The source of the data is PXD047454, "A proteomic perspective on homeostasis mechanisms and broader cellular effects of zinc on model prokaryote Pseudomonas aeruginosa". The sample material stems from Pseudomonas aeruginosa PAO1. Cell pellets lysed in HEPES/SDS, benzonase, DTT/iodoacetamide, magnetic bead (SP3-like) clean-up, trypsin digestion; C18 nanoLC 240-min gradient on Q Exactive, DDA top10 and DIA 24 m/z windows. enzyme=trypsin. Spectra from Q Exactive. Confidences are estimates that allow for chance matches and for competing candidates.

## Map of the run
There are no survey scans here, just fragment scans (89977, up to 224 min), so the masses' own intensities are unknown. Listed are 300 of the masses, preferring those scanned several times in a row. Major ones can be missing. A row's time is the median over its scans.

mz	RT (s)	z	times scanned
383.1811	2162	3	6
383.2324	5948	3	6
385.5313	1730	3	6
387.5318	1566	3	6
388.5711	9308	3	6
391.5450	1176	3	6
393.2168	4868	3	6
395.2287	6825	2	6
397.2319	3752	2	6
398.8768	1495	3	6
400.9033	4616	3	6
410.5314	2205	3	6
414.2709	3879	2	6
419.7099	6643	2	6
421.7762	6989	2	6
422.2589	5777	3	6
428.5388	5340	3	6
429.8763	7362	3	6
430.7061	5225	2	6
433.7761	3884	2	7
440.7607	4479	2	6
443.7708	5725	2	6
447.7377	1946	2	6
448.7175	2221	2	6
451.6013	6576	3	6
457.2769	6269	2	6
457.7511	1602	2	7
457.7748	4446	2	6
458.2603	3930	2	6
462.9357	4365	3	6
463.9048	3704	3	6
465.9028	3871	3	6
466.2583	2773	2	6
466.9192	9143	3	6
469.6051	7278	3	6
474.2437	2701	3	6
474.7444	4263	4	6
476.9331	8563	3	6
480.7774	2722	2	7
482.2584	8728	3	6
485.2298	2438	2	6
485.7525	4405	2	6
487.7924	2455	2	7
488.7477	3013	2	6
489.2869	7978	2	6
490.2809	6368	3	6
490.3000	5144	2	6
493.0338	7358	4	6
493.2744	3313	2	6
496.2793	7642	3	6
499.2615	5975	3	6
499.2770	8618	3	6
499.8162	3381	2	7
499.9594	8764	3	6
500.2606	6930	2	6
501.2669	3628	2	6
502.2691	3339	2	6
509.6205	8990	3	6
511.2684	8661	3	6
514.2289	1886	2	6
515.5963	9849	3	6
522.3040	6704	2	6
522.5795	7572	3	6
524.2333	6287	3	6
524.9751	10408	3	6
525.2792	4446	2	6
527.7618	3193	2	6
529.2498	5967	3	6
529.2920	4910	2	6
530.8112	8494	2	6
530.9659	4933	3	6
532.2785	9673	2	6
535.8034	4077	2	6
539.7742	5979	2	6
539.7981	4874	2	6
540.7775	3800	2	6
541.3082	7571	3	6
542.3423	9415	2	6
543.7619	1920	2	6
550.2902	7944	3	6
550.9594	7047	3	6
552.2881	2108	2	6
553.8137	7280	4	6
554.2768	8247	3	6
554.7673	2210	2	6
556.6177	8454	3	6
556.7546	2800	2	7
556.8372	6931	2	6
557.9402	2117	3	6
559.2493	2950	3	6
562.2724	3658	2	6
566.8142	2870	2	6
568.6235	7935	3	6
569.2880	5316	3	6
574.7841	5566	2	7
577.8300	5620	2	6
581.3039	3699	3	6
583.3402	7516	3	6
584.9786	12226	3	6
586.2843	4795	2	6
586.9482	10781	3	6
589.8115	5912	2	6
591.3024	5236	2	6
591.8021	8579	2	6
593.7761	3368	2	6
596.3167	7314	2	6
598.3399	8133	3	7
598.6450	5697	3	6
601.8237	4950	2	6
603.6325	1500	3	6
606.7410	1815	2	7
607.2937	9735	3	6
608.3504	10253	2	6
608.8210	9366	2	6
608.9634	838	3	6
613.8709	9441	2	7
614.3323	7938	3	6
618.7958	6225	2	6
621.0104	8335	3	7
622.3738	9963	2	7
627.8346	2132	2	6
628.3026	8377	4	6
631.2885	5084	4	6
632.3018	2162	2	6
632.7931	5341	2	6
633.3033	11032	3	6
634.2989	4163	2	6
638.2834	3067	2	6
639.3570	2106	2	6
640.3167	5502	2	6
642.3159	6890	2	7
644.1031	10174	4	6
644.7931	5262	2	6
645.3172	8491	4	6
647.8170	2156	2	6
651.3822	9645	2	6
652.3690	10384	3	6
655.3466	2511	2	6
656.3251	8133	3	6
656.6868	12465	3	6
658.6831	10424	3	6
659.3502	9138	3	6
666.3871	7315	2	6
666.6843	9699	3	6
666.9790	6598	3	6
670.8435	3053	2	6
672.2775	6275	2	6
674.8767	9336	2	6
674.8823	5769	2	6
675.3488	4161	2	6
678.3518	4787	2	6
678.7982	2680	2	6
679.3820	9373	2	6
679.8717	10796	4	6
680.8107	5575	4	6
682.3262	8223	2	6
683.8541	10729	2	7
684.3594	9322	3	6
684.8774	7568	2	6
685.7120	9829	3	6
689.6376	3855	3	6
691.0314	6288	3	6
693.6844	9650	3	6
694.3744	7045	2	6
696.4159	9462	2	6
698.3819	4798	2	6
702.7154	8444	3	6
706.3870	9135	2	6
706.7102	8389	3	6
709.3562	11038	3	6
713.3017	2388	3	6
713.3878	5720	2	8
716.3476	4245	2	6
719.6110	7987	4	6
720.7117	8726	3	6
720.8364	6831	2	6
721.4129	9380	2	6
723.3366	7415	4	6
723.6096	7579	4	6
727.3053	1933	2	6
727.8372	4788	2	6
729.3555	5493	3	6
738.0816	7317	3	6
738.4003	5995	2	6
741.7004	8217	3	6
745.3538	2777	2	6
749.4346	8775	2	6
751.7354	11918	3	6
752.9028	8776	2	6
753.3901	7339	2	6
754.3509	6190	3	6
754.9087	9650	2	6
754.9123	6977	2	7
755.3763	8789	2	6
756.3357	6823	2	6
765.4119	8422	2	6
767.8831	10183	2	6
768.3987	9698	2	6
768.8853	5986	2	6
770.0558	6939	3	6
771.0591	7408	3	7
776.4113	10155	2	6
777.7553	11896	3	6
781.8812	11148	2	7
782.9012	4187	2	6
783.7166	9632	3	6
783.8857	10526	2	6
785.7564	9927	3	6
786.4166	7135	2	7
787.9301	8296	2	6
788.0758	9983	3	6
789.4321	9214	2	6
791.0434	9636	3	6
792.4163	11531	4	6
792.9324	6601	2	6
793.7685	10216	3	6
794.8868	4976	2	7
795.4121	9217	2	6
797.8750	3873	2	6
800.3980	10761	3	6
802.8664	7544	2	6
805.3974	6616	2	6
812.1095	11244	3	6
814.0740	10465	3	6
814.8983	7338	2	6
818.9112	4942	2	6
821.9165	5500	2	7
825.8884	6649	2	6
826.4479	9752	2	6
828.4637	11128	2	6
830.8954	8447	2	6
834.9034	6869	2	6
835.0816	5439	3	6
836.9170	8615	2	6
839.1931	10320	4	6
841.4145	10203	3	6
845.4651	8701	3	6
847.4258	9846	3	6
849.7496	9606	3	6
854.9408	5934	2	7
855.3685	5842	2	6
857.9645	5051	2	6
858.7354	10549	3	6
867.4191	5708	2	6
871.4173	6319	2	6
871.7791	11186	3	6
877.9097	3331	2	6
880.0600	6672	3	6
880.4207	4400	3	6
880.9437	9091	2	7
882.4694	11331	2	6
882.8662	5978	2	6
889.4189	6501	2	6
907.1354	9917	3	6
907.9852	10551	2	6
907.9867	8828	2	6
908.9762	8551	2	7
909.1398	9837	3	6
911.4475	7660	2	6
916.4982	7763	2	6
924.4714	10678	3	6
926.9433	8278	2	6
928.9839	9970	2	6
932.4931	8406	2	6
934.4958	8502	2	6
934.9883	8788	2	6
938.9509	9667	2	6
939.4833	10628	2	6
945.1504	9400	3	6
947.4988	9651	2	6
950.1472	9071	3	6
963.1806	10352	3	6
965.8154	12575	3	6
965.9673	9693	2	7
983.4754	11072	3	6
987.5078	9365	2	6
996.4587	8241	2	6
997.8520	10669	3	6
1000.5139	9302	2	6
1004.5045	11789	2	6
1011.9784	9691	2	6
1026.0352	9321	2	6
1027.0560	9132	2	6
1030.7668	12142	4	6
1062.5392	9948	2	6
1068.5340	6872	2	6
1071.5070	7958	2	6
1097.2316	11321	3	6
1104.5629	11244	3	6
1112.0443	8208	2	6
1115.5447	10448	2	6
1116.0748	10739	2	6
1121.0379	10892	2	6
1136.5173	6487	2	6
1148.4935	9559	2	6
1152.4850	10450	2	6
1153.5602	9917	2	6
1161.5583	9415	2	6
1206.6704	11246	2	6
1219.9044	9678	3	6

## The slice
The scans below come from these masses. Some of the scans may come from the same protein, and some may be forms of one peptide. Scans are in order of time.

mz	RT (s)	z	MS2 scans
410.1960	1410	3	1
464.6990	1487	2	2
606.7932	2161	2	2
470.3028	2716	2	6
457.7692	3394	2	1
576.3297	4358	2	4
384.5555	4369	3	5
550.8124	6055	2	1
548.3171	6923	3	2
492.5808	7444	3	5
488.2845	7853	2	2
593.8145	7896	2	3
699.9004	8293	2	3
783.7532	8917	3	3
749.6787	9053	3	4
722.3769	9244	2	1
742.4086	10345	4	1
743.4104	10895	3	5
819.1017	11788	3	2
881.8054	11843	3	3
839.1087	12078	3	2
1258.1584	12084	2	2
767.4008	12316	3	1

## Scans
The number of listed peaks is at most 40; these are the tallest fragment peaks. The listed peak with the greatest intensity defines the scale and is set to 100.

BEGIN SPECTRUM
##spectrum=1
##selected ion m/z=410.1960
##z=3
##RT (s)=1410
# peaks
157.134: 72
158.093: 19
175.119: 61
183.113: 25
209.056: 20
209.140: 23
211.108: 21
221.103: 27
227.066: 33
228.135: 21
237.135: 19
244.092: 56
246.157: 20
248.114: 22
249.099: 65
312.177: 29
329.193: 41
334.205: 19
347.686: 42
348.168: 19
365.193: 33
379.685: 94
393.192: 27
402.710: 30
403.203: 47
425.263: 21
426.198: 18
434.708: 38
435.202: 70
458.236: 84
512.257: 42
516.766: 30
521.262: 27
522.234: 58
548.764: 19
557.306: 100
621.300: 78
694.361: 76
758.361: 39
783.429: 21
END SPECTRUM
Identified fragments: 175.119 -> y1 +R | 246.157 -> y2 +A | 393.192 -> y3 +M(ox) | 522.234 -> y4 +E | 621.300 -> y5 +V | 758.361 -> y6 +H | 379.685 -> y6 2+ | 244.092 -> b2 +DQ | 158.093 -> y1-NH3 | 329.193 -> y3-CH4SO | 458.236 -> y4-CH4SO | 557.306 -> y5-CH4SO | 694.361 -> y6-CH4SO | 347.686 -> y6-CH4SO 2+ | 434.708 -> y7-H2O 2+ | 435.202 -> y7-NH3 2+ | 548.764 -> y9-NH3 2+ | 227.066 -> b2-NH3 | 365.193 -> internal-VQH
Top candidate: DQVQHVEM(ox)AR
Est. probability: 99%

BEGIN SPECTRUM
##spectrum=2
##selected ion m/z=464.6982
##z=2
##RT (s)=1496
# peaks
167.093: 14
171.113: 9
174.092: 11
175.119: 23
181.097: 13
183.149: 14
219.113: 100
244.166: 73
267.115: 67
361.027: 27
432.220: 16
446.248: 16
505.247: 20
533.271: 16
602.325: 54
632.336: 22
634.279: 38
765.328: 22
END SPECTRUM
Identified fragments: 244.166 -> y2 +PK | 505.247 -> y4 +TC(cam) | 634.279 -> y5 +E | 765.328 -> y6 +M | 267.115 -> a2
Top candidate: YMETC(cam)PK
Est. probability: 99%

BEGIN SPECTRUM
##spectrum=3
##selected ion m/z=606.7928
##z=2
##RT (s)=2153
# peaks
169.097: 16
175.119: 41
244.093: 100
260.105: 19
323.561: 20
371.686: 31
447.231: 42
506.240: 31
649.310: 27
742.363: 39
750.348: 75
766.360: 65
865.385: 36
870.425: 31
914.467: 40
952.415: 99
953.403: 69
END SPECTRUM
Against scan 1, this peptide measures about 16.00 Da lighter. Shared peaks include that scan's b2 and y1. Shifted by that mass, divided by the ion's charge: scan 1's y4 to 506.240, y6 to 742.363, y6 2+ to 371.686.
Identified fragments: 175.119 -> y1 +R | 506.240 -> y4 +EMA | 742.363 -> y6 +HV | 371.686 -> y6 2+ | 870.425 -> y7 +Q | 244.093 -> b2 +DQ
Top candidate: DQVQHVEMAR
Est. probability: 99%

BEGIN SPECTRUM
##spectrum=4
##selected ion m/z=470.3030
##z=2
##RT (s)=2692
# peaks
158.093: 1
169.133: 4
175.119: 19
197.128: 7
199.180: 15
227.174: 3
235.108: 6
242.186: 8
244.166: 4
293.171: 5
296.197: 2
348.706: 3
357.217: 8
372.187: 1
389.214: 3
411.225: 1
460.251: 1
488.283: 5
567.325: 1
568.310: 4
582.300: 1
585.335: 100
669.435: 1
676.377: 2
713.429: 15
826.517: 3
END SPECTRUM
Identified fragments: 175.119 -> y1 +R | 389.214 -> y3 +VD | 488.283 -> y4 +V | 585.335 -> y5 +P | 293.171 -> y5 2+ | 713.429 -> y6 +K | 357.217 -> y6 2+ | 826.517 -> y7 +L | 227.174 -> b2 +LL | 158.093 -> y1-NH3 | 372.187 -> y3-NH3 | 567.325 -> y5-H2O | 568.310 -> y5-NH3 | 348.706 -> y6-NH3 2+ | 199.180 -> a2 | 169.133 -> internal-PV-CO | 197.128 -> internal-PV | 242.186 -> internal-LK | 296.197 -> internal-PVV | 411.225 -> internal-PVVD
Top candidate: LLKPVVDR
Est. probability: 99%

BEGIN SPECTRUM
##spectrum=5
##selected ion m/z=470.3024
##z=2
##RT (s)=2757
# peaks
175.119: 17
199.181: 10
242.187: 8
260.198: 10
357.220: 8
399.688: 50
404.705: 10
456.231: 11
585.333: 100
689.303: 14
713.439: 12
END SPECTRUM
The same precursor as scan 4. Shared peaks include that scan's y1, y5, y6 and y6 2+.
Identified fragments: 175.119 -> y1 +R | 585.333 -> y5 | 713.439 -> y6 +K | 357.220 -> y6 2+ | 199.181 -> a2 | 242.187 -> internal-LK
Top candidate: LLKPVVDR
Est. probability: 90%

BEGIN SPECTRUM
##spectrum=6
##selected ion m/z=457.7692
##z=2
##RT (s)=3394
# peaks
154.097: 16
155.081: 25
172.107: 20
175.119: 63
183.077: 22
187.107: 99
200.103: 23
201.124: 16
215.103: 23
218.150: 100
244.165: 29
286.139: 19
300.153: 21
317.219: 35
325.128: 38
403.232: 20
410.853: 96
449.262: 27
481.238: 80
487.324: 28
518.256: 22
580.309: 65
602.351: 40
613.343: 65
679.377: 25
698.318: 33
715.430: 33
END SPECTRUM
Identified fragments: 218.150 -> y2 +AK | 317.219 -> y3 +V | 487.324 -> y5 +AV | 244.165 -> y5 2+ | 602.351 -> y6 +D | 715.430 -> y7 +L | 200.103 -> b2 +QA | 201.124 -> y2-NH3 | 183.077 -> b2-NH3 | 481.238 -> b5-H2O | 580.309 -> b6-H2O | 679.377 -> b7-H2O | 172.107 -> a2 | 286.139 -> internal-DAV | 300.153 -> internal-ALD
Top candidate: QALDAVVAK
Est. probability: 99%

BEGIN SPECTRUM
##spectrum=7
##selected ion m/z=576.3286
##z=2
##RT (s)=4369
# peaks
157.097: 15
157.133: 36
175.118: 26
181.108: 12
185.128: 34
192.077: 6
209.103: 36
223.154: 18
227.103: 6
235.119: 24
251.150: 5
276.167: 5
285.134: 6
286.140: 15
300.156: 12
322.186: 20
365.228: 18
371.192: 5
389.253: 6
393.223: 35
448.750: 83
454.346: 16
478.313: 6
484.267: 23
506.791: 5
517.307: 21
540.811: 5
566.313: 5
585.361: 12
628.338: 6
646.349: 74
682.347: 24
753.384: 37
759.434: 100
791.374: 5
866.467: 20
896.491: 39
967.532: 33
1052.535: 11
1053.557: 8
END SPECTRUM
Identified fragments: 175.118 -> y1 +R | 276.167 -> y2 +T | 389.253 -> y3 +L | 517.307 -> y4 +Q | 646.349 -> y5 +E | 759.434 -> y6 +I | 896.491 -> y7 +H | 448.750 -> y7 2+ | 967.532 -> y8 +A | 484.267 -> y8 2+ | 540.811 -> y9 2+ +L | 185.128 -> b2 +AL | 393.223 -> b4 +AH | 628.338 -> y5-H2O | 157.133 -> a2 | 365.228 -> a4 | 181.108 -> internal-AH-CO | 209.103 -> internal-AH | 223.154 -> internal-HI-CO | 251.150 -> internal-HI | 322.186 -> internal-LAH | 371.192 -> internal-IEQ
Top candidate: ALAHIEQLTR
Est. probability: 99%

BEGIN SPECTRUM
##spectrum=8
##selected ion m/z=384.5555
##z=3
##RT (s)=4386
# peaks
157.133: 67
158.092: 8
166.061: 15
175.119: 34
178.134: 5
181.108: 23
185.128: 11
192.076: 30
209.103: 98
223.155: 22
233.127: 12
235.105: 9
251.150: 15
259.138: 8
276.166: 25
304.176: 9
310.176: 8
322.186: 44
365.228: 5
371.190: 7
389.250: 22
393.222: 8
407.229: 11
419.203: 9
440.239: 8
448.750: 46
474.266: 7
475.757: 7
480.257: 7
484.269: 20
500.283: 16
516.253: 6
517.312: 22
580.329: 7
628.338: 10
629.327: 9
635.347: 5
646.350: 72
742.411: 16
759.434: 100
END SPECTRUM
The same neutral mass as scan 7, in a different charge state and at about the same time. Shared peaks include that scan's y1, y2, y3, y4, y5, y6, y7 2+ and y8 2+.
Identified fragments: 175.119 -> y1 +R | 276.166 -> y2 +T | 389.250 -> y3 +L | 517.312 -> y4 +Q | 646.350 -> y5 +E | 759.434 -> y6 +I | 448.750 -> y7 2+ +H | 484.269 -> y8 2+ +A | 185.128 -> b2 +AL | 393.222 -> b4 +AH | 635.347 -> b6 +IE | 158.092 -> y1-NH3 | 259.138 -> y2-NH3 | 500.283 -> y4-NH3 | 628.338 -> y5-H2O | 629.327 -> y5-NH3 | 742.411 -> y6-NH3 | 440.239 -> y7-NH3 2+ | 475.757 -> y8-NH3 2+ | 157.133 -> a2 | 365.228 -> a4 | 181.108 -> internal-AH-CO | 209.103 -> internal-AH | 223.155 -> internal-HI-CO | 251.150 -> internal-HI | 322.186 -> internal-LAH | 371.190 -> internal-IEQ
Top candidate: ALAHIEQLTR
Est. probability: 99%

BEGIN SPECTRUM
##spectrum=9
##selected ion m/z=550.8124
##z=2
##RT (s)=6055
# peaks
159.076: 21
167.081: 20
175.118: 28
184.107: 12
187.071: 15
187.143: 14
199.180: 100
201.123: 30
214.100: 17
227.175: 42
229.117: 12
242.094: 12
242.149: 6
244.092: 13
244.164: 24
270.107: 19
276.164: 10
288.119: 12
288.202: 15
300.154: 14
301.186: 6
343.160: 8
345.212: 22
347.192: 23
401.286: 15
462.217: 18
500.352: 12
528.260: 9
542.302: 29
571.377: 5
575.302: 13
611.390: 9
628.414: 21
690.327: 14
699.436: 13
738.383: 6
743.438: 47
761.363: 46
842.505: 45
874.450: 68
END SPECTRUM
Identified fragments: 347.192 -> y3 +AEK | 462.217 -> y4 +D | 575.302 -> y5 +I | 690.327 -> y6 +D | 761.363 -> y7 +A | 874.450 -> y8 +I | 227.175 -> b2 +II | 199.180 -> a2 | 542.302 -> prec-NH3 2+ | 201.123 -> internal-DI-CO | 229.117 -> internal-DI | 300.154 -> internal-IAD
Top candidate: IIIADIDAEK
Est. probability: 99%
Probable second peptide in the scan: DATLQIITPK (2+, m/z 550.32): 187.071 -> b2 | 244.164 -> y2 | 288.119 -> b3 | 345.212 -> y3 | 571.377 -> y5 | 699.436 -> y6

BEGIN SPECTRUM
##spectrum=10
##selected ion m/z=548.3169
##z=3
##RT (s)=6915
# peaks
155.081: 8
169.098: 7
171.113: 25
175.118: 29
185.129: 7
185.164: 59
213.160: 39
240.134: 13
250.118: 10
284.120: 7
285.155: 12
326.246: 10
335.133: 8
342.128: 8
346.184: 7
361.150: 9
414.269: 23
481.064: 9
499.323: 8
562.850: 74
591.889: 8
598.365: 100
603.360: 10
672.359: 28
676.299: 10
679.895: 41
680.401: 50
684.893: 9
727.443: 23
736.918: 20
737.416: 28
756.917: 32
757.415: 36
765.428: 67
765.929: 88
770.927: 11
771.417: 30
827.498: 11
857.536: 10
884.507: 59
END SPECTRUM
Identified fragments: 175.118 -> y1 +R | 727.443 -> y7 | 562.850 -> y11 2+ | 598.365 -> y12 2+ +A | 679.895 -> y13 2+ +Y | 736.918 -> y14 2+ +N | 765.428 -> y15 2+ +G | 171.113 -> b2 +LG | 285.155 -> b3 +N | 756.917 -> y15-NH3 2+ | 169.098 -> internal-PA | 185.129 -> internal-AI | 335.133 -> internal-GNY | 680.401 -> y13 2+ isotope | 737.416 -> y14 2+ isotope | 757.415 -> y15-NH3 2+ isotope | 765.929 -> y15 2+ isotope
Top candidate: LGNYAGAIRPAILASR
Est. probability: 90%

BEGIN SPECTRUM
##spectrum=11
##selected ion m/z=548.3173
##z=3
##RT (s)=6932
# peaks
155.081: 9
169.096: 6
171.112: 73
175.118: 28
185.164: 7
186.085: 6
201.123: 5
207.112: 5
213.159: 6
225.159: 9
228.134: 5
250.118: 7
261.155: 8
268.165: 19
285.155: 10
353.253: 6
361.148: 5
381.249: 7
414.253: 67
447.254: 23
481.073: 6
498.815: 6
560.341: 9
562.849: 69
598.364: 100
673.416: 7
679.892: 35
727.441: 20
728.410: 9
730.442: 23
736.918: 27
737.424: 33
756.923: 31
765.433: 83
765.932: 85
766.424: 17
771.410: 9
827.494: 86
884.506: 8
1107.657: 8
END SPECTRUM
Same precursor as scan 10 and at about the same time. Recurring here: that scan's b3, y1, y7, y11 2+, y12 2+, y13 2+, y14 2+ and y15 2+.
Identified fragments: 175.118 -> y1 +R | 727.441 -> y7 | 498.815 -> y9 2+ +IR | 562.849 -> y11 2+ +GA | 598.364 -> y12 2+ +A | 679.892 -> y13 2+ +Y | 736.918 -> y14 2+ +N | 765.433 -> y15 2+ +G | 171.112 -> b2 +LG | 285.155 -> b3 +N | 1107.657 -> y11-NH3 | 728.410 -> y14-NH3 2+ | 756.923 -> y15-NH3 2+ | 169.096 -> internal-PA | 737.424 -> y14 2+ isotope | 765.932 -> y15 2+ isotope
Top candidate: LGNYAGAIRPAILASR
Est. probability: 99%

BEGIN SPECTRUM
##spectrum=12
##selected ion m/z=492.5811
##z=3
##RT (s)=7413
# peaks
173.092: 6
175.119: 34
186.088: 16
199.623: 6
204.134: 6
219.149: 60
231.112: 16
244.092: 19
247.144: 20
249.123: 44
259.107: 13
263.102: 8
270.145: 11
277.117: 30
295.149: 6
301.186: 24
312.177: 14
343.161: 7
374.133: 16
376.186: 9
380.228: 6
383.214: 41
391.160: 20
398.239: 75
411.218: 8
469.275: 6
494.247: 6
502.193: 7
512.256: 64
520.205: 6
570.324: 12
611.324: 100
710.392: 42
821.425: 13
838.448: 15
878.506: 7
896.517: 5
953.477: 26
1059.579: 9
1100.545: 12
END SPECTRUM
Identified fragments: 175.119 -> y1 +R | 312.177 -> y2 +H | 383.214 -> y3 +A | 512.256 -> y4 +E | 611.324 -> y5 +V | 710.392 -> y6 +V | 838.448 -> y7 +Q | 953.477 -> y8 +D | 1100.545 -> y9 +F | 247.144 -> b2 +VF | 376.186 -> b3 +E | 295.149 -> y2-NH3 | 494.247 -> y4-H2O | 821.425 -> y7-NH3 | 411.218 -> y7-NH3 2+ | 219.149 -> a2 | 244.092 -> internal-DQ | 249.123 -> internal-FE-CO | 259.107 -> internal-FE-H2O | 263.102 -> internal-FD | 277.117 -> internal-FE | 343.161 -> internal-DQV | 391.160 -> internal-FDQ | 520.205 -> internal-EFDQ
Top candidate: VFEFDQVVEAHR
Est. probability: 99%
Probable second peptide in the scan: ANVTKPVVSYIAGVTAPPGK (4+, m/z 493.03): 186.088 -> b2 | 204.134 -> y2 | 301.186 -> y3 | 398.239 -> y4 | 469.275 -> y5 | 570.324 -> y6 | 896.517 -> b9 | 1059.579 -> b10

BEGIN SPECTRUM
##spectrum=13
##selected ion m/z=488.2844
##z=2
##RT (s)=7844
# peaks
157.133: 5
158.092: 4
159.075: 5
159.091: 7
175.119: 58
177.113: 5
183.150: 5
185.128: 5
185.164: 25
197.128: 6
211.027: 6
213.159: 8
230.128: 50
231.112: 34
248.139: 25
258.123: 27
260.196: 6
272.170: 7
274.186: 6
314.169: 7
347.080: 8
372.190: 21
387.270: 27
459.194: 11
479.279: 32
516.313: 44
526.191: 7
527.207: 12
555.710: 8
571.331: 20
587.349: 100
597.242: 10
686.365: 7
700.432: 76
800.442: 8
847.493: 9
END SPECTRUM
Identified fragments: 175.119 -> y1 +R | 274.186 -> y2 +V | 387.270 -> y3 +L | 516.313 -> y4 +E | 587.349 -> y5 +A | 700.432 -> y6 +L | 847.493 -> y7 +F | 158.092 -> y1-NH3 | 258.123 -> b2-H2O | 372.190 -> b3-NH3 | 248.139 -> a2 | 479.279 -> prec-H2O 2+ | 157.133 -> internal-LA-CO | 185.128 -> internal-LA | 185.164 -> internal-LV-CO | 213.159 -> internal-LV | 314.169 -> internal-LAE
Top candidate: QFLAELVR
Est. probability: 99%

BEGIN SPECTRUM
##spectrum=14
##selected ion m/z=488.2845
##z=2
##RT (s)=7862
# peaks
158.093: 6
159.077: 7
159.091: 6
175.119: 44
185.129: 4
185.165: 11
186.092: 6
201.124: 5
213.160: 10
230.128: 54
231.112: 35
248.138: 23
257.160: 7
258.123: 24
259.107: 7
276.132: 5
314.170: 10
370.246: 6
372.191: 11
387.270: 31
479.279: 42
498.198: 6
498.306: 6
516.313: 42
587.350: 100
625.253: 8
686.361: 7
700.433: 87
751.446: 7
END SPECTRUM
The same precursor as scan 13 and at about the same time. The peaks in common include scan 13's y1, y3, y4, y5 and y6.
Identified fragments: 175.119 -> y1 +R | 387.270 -> y3 +LV | 516.313 -> y4 +E | 587.350 -> y5 +A | 700.433 -> y6 +L | 276.132 -> b2 +QF | 158.093 -> y1-NH3 | 257.160 -> y2-NH3 | 370.246 -> y3-NH3 | 498.306 -> y4-H2O | 258.123 -> b2-H2O | 259.107 -> b2-NH3 | 372.191 -> b3-NH3 | 248.138 -> a2 | 479.279 -> prec-H2O 2+ | 185.129 -> internal-LA | 185.165 -> internal-LV-CO | 213.160 -> internal-LV | 314.170 -> internal-LAE
Top candidate: QFLAELVR
Est. probability: 99%

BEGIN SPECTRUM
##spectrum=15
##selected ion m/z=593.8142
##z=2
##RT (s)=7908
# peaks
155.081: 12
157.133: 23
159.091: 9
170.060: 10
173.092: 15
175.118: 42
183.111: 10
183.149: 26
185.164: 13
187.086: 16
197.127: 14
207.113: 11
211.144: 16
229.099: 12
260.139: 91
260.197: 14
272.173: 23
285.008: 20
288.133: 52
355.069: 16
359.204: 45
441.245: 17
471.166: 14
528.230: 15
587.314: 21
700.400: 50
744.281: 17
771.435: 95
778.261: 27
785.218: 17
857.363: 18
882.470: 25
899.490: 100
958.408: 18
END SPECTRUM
Identified fragments: 175.118 -> y1 +R | 272.173 -> y2 +P | 359.204 -> y3 +S | 587.314 -> y5 +LD | 700.400 -> y6 +L | 771.435 -> y7 +A | 899.490 -> y8 +Q | 288.133 -> b2 +TW | 882.470 -> y8-NH3 | 441.245 -> y8-H2O 2+ | 260.139 -> a2 | 159.091 -> imm(W)
Top candidate: TWQALLDSPR
Est. probability: 99%

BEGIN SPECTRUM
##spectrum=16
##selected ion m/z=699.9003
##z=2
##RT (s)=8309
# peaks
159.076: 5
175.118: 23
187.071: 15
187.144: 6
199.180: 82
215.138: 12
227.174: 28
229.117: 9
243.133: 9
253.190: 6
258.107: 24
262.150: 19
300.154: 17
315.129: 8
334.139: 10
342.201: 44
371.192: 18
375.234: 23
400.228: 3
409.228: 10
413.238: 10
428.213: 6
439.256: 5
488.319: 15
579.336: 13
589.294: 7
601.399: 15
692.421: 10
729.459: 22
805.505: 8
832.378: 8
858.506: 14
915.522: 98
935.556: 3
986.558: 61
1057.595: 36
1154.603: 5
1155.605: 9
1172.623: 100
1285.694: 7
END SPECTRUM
Identified fragments: 175.118 -> y1 +R | 262.150 -> y2 +S | 375.234 -> y3 +L | 488.319 -> y4 +L | 601.399 -> y5 +L | 729.459 -> y6 +Q | 858.506 -> y7 +E | 915.522 -> y8 +G | 986.558 -> y9 +A | 1057.595 -> y10 +A | 1172.623 -> y11 +D | 1285.694 -> y12 +L | 227.174 -> b2 +LL | 342.201 -> b3 +D | 413.238 -> b4 +A | 1154.603 -> y11-H2O | 1155.605 -> y11-NH3 | 199.180 -> a2 | 159.076 -> internal-DA-CO | 187.071 -> internal-DA | 229.117 -> internal-LD | 258.107 -> internal-EQ | 300.154 -> internal-LDA | 315.129 -> internal-GEQ | 371.192 -> internal-EQL | 428.213 -> internal-GEQL
Top candidate: LLDAAGEQLLLSR
Est. probability: 99%
Probable second peptide in the scan: FADMELIGIPHR (2+, m/z 699.86): 334.139 -> b3 | 409.228 -> y3 | 579.336 -> y5 | 692.421 -> y6 | 805.505 -> y7

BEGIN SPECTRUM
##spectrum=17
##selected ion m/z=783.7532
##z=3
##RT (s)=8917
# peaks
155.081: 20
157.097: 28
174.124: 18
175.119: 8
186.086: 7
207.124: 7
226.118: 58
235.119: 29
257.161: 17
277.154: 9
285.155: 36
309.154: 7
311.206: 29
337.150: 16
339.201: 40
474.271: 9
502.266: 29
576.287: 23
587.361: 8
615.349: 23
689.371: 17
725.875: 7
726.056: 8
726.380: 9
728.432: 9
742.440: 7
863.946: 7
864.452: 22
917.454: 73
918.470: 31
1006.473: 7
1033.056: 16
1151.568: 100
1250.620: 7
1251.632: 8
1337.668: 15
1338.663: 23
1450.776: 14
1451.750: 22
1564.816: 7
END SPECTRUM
Identified fragments: 917.454 -> y8 | 1151.568 -> y10 +PH | 576.287 -> y10 2+ | 1250.620 -> y11 +V | 1337.668 -> y12 +S | 1450.776 -> y13 +L | 725.875 -> y13 2+ | 863.946 -> y15 2+ +YL | 1033.056 -> y19 2+ | 157.097 -> b2 +VG | 285.155 -> b3 +Q | 257.161 -> a3 | 155.081 -> internal-PG | 186.086 -> internal-GQ | 207.124 -> internal-PH-CO | 226.118 -> internal-QP | 235.119 -> internal-PH | 277.154 -> internal-LY | 339.201 -> internal-PGAL | 502.266 -> internal-PGALY | 615.349 -> internal-PGALYL | 726.380 -> y13 2+ isotope | 1251.632 -> y11 isotope | 1338.663 -> y12 isotope
Top candidate: VGQPGALYLLSVPHPTSEDLQK
Est. probability: 90%

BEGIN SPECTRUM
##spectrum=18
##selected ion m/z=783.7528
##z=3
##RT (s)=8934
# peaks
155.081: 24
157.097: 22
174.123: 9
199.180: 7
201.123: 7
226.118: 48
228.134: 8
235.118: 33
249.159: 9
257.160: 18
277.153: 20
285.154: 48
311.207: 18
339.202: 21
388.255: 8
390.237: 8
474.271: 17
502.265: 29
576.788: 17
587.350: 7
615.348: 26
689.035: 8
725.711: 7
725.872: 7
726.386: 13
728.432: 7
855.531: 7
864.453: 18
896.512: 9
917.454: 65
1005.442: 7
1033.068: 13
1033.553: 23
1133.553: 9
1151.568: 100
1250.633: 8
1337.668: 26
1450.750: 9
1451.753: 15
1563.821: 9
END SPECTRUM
Same precursor as scan 17 and at about the same time. The peaks in common include that scan's b2, b3, y8, y10, y11, y12, y13 and y13 2+.
Identified fragments: 388.255 -> y3 +LQK | 917.454 -> y8 | 1151.568 -> y10 +PH | 1250.633 -> y11 +V | 1337.668 -> y12 +S | 1450.750 -> y13 +L | 725.872 -> y13 2+ | 1563.821 -> y14 +L | 689.035 -> y19 3+ | 157.097 -> b2 +VG | 285.154 -> b3 +Q | 1133.553 -> y10-H2O | 257.160 -> a3 | 155.081 -> internal-PG | 201.123 -> internal-LS | 226.118 -> internal-QP | 235.118 -> internal-PH | 249.159 -> internal-LY-CO | 277.153 -> internal-LY | 339.202 -> internal-PGAL | 390.237 -> internal-LYL | 502.265 -> internal-PGALY | 615.348 -> internal-PGALYL | 1451.753 -> y13 isotope
Top candidate: VGQPGALYLLSVPHPTSEDLQK
Est. probability: 90%

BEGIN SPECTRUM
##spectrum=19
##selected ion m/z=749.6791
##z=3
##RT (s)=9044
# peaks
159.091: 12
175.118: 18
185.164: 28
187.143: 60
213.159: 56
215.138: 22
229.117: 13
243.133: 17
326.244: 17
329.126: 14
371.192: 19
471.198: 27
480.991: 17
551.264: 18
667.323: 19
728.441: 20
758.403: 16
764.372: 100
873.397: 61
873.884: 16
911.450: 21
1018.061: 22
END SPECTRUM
Identified fragments: 667.323 -> y6 | 764.372 -> y7 +P | 911.450 -> y8 +F | 213.159 -> b2 +LV | 326.244 -> b3 +L | 185.164 -> a2 | 329.126 -> internal-PAC(cam)
Top candidate: LVLYGC(cam)NGGDESAFPAC(cam)AAFK
Est. probability: 90%

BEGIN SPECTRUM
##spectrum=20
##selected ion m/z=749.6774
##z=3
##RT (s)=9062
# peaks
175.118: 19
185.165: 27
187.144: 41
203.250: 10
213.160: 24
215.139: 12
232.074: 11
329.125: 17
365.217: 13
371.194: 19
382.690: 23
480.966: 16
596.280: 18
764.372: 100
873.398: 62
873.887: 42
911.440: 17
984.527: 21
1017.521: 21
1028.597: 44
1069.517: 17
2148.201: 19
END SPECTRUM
Same precursor as scan 19 and at about the same time. Shared peaks include that scan's b2, y7 and y8.
Identified fragments: 365.217 -> y3 +AFK | 596.280 -> y5 +C(cam)A | 764.372 -> y7 +PA | 382.690 -> y7 2+ | 911.440 -> y8 +F | 1069.517 -> y10 +SA | 213.160 -> b2 +LV | 185.165 -> a2 | 232.074 -> internal-AC(cam) | 329.125 -> internal-PAC(cam)
Top candidate: LVLYGC(cam)NGGDESAFPAC(cam)AAFK
Est. probability: 90%

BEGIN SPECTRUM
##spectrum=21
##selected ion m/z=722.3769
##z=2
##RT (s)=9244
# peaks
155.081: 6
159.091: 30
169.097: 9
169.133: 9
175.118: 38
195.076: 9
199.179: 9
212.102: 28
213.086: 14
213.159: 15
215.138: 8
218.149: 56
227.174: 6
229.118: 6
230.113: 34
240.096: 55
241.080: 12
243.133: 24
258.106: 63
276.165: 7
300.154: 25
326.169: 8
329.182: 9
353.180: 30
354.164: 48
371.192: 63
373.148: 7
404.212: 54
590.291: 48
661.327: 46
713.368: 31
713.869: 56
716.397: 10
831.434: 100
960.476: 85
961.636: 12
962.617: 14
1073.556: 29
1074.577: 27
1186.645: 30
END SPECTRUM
Identified fragments: 218.149 -> y2 +AK | 404.212 -> y4 +GE | 590.291 -> y5 +W | 661.327 -> y6 +A | 831.434 -> y8 +GL | 960.476 -> y9 +E | 1073.556 -> y10 +L | 1186.645 -> y11 +L | 258.106 -> b2 +QE | 371.192 -> b3 +L | 329.182 -> y3-H2O | 240.096 -> b2-H2O | 241.080 -> b2-NH3 | 353.180 -> b3-H2O | 354.164 -> b3-NH3 | 230.113 -> a2 | 713.368 -> prec-H2O 2+ | 713.869 -> prec-NH3 2+ | 199.179 -> internal-LL-CO | 215.138 -> internal-EL-CO | 227.174 -> internal-LL | 243.133 -> internal-EL | 300.154 -> internal-LEG | 373.148 -> internal-WGE | 159.091 -> imm(W)
Top candidate: QELLEGLAWGEAK
Est. probability: 99%

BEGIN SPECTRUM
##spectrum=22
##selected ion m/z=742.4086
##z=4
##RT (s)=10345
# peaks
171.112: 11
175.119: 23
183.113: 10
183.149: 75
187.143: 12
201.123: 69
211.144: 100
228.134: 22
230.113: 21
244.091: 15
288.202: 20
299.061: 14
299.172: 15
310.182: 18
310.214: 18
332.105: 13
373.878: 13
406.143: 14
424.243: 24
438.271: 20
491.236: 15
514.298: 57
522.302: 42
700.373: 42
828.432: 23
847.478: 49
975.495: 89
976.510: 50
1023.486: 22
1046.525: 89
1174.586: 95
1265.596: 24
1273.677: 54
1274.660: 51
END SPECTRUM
Identified fragments: no assignments
Top candidate: not identified

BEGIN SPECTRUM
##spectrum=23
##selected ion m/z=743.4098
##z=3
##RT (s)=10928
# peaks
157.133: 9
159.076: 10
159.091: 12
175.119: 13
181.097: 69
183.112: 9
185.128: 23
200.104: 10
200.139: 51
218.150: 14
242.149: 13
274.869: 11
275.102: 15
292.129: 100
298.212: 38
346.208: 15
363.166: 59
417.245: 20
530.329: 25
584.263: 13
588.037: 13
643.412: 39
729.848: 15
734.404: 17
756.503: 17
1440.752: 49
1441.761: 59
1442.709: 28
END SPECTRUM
Identified fragments: 218.150 -> y2 +AK | 346.208 -> y4 +GA | 417.245 -> y5 +A | 530.329 -> y6 +L | 643.412 -> y7 +L | 756.503 -> y8 +I | 1440.752 -> y14 | 292.129 -> b2 +YQ | 363.166 -> b3 +A | 200.139 -> y2-H2O | 275.102 -> b2-NH3 | 157.133 -> internal-AL-CO | 185.128 -> internal-AL | 200.104 -> internal-QA | 242.149 -> internal-LAG | 298.212 -> internal-ALI | 1441.761 -> y14 isotope
Top candidate: YQALIAKPDDIEDILLAGAAK
Est. probability: 90%

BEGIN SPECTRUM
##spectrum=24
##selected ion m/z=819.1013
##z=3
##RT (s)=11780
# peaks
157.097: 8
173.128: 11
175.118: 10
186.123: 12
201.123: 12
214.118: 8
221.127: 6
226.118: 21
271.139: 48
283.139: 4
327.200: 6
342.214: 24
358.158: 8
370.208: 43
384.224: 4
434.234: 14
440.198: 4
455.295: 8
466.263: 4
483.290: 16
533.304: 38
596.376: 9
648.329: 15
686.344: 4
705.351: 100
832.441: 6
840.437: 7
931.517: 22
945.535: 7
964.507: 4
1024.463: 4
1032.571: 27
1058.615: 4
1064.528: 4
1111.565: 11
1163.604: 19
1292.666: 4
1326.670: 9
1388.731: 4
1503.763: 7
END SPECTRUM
Identified fragments: 175.118 -> y1 +R | 434.234 -> y4 +SAT | 533.304 -> y5 +V | 648.329 -> y6 +D | 705.351 -> y7 +G | 931.517 -> y9 +LL | 466.263 -> y9 2+ | 1032.571 -> y10 +T | 1163.604 -> y11 +M | 157.097 -> b2 +GV | 271.139 -> b3 +N | 370.208 -> b4 +V | 483.290 -> b5 +I | 596.376 -> b6 +L | 840.437 -> b8 +DE | 686.344 -> y13-NH3 2+ | 342.214 -> a4 | 455.295 -> a5 | 186.123 -> internal-VN-CO | 214.118 -> internal-VN | 226.118 -> internal-PQ | 283.139 -> internal-GPQ | 327.200 -> internal-NVI | 358.158 -> internal-LDE
Top candidate: GVNVILDELGGPQMTLLGDVSATR
Est. probability: 99%

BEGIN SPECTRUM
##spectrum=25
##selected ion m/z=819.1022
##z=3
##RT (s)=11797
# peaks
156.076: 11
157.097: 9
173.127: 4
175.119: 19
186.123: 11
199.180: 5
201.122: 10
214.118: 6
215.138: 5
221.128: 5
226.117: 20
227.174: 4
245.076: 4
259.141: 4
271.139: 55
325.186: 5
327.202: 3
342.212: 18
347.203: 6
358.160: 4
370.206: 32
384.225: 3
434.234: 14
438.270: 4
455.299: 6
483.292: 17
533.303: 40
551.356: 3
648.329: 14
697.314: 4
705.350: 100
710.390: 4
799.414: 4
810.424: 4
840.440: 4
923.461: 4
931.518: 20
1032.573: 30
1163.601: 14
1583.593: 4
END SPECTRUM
The same precursor as scan 24 and at about the same time. Shared peaks include that scan's y1, y4, y5, y6, y7, y9, y10 and y11.
Identified fragments: 175.119 -> y1 +R | 347.203 -> y3 +AT | 434.234 -> y4 +S | 533.303 -> y5 +V | 648.329 -> y6 +D | 705.350 -> y7 +G | 931.518 -> y9 +LL | 1032.573 -> y10 +T | 1163.601 -> y11 +M | 157.097 -> b2 +GV | 271.139 -> b3 +N | 370.206 -> b4 +V | 483.292 -> b5 +I | 840.440 -> b8 +LDE | 259.141 -> y2-NH3 | 799.414 -> y16-H2O 2+ | 342.212 -> a4 | 455.299 -> a5 | 186.123 -> internal-VN-CO | 199.180 -> internal-IL-CO | 214.118 -> internal-VN | 215.138 -> internal-TL | 226.117 -> internal-PQ | 227.174 -> internal-IL | 245.076 -> internal-DE | 325.186 -> internal-LGGP | 327.202 -> internal-NVI | 358.160 -> internal-LDE
Top candidate: GVNVILDELGGPQMTLLGDVSATR
Est. probability: 99%

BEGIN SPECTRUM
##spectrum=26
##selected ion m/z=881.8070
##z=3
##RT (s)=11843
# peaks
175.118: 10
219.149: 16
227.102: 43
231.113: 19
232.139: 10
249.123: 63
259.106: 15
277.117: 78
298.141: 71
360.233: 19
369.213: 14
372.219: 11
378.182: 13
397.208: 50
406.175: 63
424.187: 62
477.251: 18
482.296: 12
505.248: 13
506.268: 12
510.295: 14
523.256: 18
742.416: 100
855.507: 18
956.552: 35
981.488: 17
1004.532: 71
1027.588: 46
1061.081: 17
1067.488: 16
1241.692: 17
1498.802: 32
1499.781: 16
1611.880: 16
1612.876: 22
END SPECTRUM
Identified fragments: 360.233 -> y3 +GRK | 742.416 -> y7 | 855.507 -> y8 +L | 956.552 -> y9 +T | 1027.588 -> y10 +A | 1498.802 -> y14 | 1611.880 -> y15 +I | 1004.532 -> y19 2+ | 1061.081 -> y20 2+ +L | 277.117 -> b2 +EF | 424.187 -> b3 +F | 523.256 -> b4 +V | 259.106 -> b2-H2O | 406.175 -> b3-H2O | 505.248 -> b4-H2O | 249.123 -> a2 | 227.102 -> internal-PE | 298.141 -> internal-PEA | 369.213 -> internal-TLPG | 397.208 -> internal-PEAV | 510.295 -> internal-PEAVI | 1612.876 -> y15 isotope
Top candidate: EFFVLPEAVIEENVATLPGLDGRK
Est. probability: 90%

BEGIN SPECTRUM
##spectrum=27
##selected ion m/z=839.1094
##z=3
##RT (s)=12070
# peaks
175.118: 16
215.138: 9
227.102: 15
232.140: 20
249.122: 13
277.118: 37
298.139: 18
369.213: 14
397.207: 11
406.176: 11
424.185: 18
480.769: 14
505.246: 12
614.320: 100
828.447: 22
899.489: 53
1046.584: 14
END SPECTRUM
Relative to scan 26, the neutral mass is about 128.09 Da lighter. The peaks in common include that scan's b2 and b3. Moved by the same mass: that scan's y3 to 232.140 (y2 here), y7 to 614.320 (y6 here), y9 to 828.447 (y8 here), y10 to 899.489 (y9 here).
Identified fragments: 175.118 -> y1 +R | 232.140 -> y2 +G | 614.320 -> y6 | 828.447 -> y8 +TL | 899.489 -> y9 +A | 277.118 -> b2 +EF | 424.185 -> b3 +F | 406.176 -> b3-H2O | 505.246 -> b4-H2O | 249.122 -> a2 | 215.138 -> internal-TL | 227.102 -> internal-PE | 298.139 -> internal-PEA | 369.213 -> internal-TLPG | 397.207 -> internal-PEAV
Top candidate: EFFVLPEAVIEENVATLPGLDGR
Est. probability: 90%

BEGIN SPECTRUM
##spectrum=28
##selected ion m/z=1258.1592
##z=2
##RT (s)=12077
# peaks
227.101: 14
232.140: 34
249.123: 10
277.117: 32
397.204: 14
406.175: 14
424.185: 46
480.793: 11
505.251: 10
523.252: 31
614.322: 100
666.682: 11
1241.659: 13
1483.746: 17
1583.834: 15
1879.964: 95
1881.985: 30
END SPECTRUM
The same neutral mass as scan 27, at another charge and at about the same time. Recurring here: scan 27's b2, b3, y2 and y6.
Identified fragments: 232.140 -> y2 +GR | 614.322 -> y6 | 1879.964 -> y18 | 277.117 -> b2 +EF | 424.185 -> b3 +F | 523.252 -> b4 +V | 406.175 -> b3-H2O | 249.123 -> a2 | 227.101 -> internal-PE | 397.204 -> internal-PEAV
Top candidate: EFFVLPEAVIEENVATLPGLDGR
Est. probability: 90%

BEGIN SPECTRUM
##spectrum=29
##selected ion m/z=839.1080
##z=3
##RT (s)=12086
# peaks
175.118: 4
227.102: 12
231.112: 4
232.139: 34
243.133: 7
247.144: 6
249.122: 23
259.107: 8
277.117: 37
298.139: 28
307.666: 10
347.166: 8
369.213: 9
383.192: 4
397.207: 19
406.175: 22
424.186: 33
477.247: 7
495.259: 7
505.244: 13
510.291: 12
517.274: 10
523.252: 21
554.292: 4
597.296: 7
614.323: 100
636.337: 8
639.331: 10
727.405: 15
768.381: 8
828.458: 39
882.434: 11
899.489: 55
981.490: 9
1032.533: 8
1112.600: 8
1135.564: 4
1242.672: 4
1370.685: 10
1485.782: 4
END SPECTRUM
The same neutral mass as scan 28, in a different charge state and at about the same time. Recurring here: scan 28's b2, b3, b4, y2 and y6.
Identified fragments: 175.118 -> y1 +R | 232.139 -> y2 +G | 347.166 -> y3 +D | 517.274 -> y5 +GL | 614.323 -> y6 +P | 307.666 -> y6 2+ | 727.405 -> y7 +L | 828.458 -> y8 +T | 899.489 -> y9 +A | 1112.600 -> y11 +NV | 1370.685 -> y13 +EE | 277.117 -> b2 +EF | 424.186 -> b3 +F | 523.252 -> b4 +V | 636.337 -> b5 +L | 1032.533 -> b9 | 597.296 -> y6-NH3 | 259.107 -> b2-H2O | 406.175 -> b3-H2O | 505.244 -> b4-H2O | 249.122 -> a2 | 495.259 -> a4 | 227.102 -> internal-PE | 243.133 -> internal-IE | 247.144 -> internal-FV | 298.139 -> internal-PEA | 369.213 -> internal-TLPG | 383.192 -> internal-PGLD | 397.207 -> internal-PEAV | 510.291 -> internal-PEAVI | 639.331 -> internal-PEAVIE
Top candidate: EFFVLPEAVIEENVATLPGLDGR
Est. probability: 99%

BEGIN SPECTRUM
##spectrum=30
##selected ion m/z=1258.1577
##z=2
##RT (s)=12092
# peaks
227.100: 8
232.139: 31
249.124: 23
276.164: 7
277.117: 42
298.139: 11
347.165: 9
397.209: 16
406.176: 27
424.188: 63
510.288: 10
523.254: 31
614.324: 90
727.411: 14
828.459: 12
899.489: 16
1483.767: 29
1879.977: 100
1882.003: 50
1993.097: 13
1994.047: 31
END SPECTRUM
The same neutral mass as scan 29, at another charge and at about the same time. Recurring here: that scan's b3, b4, y2, y3, y6, y7, y8 and y9.
Identified fragments: 232.139 -> y2 +GR | 347.165 -> y3 +D | 614.324 -> y6 +PGL | 727.411 -> y7 +L | 828.459 -> y8 +T | 899.489 -> y9 +A | 1483.767 -> y14 | 1879.977 -> y18 | 277.117 -> b2 +EF | 424.188 -> b3 +F | 523.254 -> b4 +V | 406.176 -> b3-H2O | 249.124 -> a2 | 227.100 -> internal-PE | 298.139 -> internal-PEA | 397.209 -> internal-PEAV | 510.288 -> internal-PEAVI
Top candidate: EFFVLPEAVIEENVATLPGLDGR
Est. probability: 99%

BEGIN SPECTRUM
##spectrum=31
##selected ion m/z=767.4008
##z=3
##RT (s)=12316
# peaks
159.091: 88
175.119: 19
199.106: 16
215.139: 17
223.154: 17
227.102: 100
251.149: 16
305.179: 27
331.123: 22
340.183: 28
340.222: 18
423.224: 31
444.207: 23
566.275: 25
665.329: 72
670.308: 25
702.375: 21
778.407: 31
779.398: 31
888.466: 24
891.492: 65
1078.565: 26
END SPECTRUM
Identified fragments: 305.179 -> y3 +SAK | 665.329 -> y6 +TC(cam)V | 778.407 -> y7 +L | 891.492 -> y8 +L | 331.123 -> b3 +QSD | 444.207 -> b4 +I | 670.308 -> b6 +PE | 199.106 -> internal-PE-CO | 215.139 -> internal-LT | 227.102 -> internal-PE | 340.183 -> internal-IPE | 566.275 -> internal-PEIPE | 159.091 -> imm(W)
Top candidate: QSDIPEIPELTWLLTC(cam)VSAK
Est. probability: 90%

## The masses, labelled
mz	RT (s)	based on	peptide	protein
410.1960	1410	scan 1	DQVQHVEM(ox)AR	trpS
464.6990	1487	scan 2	YMETC(cam)PK	Probable oxidoreductase (Q9I0Z1)
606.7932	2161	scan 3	DQVQHVEMAR	trpS
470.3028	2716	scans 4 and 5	LLKPVVDR	Probable oxidoreductase (Q9I0Z1)
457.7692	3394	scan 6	QALDAVVAK	Methyltransferase type 11 domain-containing protein (Q9HTB1)
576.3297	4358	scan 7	ALAHIEQLTR	Probable oxidoreductase (Q9I0Z1)
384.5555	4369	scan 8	ALAHIEQLTR	Probable oxidoreductase (Q9I0Z1)
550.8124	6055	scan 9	IIIADIDAEK	Methyltransferase type 11 domain-containing protein (Q9HTB1)
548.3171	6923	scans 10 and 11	LGNYAGAIRPAILASR	trpS
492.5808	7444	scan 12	VFEFDQVVEAHR	Probable oxidoreductase (Q9I0Z1)
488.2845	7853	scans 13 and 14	QFLAELVR	Methyltransferase type 11 domain-containing protein (Q9HTB1)
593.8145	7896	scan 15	TWQALLDSPR	Methyltransferase type 11 domain-containing protein (Q9HTB1)
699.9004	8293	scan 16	LLDAAGEQLLLSR	trpS
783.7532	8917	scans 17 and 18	VGQPGALYLLSVPHPTSEDLQK	Methyltransferase type 11 domain-containing protein (Q9HTB1)
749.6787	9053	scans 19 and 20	LVLYGC(cam)NGGDESAFPAC(cam)AAFK	Probable oxidoreductase (Q9I0Z1)
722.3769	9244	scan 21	QELLEGLAWGEAK	trpS
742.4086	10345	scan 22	unlabelled	-
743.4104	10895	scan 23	YQALIAKPDDIEDILLAGAAK	trpS
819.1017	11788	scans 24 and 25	GVNVILDELGGPQMTLLGDVSATR	Probable oxidoreductase (Q9I0Z1)
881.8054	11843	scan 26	EFFVLPEAVIEENVATLPGLDGRK	trpS
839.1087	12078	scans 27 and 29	EFFVLPEAVIEENVATLPGLDGR	trpS
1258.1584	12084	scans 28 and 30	EFFVLPEAVIEENVATLPGLDGR	trpS
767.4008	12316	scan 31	QSDIPEIPELTWLLTC(cam)VSAK	trpS

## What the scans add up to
- Scans 1, 3, 10, 11, 16, 21, 23, 26, 27, 28, 29, 30 and 31: 8 peptides of Tryptophan--tRNA ligase (trpS, Q9HVX6). These scans cover residues 17-32, 83-102, 157-166, 181-204, 265-277, 295-315 and 370-382 of its 448 residues.
- Scans 2, 4, 5, 7, 8, 12, 19, 20, 24 and 25: 6 peptides of Probable oxidoreductase (PA2491, Q9I0Z1). These scans cover residues 214-237, 240-260, 291-300 and 303-329 of its 339 residues.
- Scans 6, 9, 13, 14, 15, 17 and 18: 5 peptides of Methyltransferase type 11 domain-containing protein (PA5459, Q9HTB1). These scans cover residues 84-93, 143-172, 243-252 and 258-266 of its 278 residues.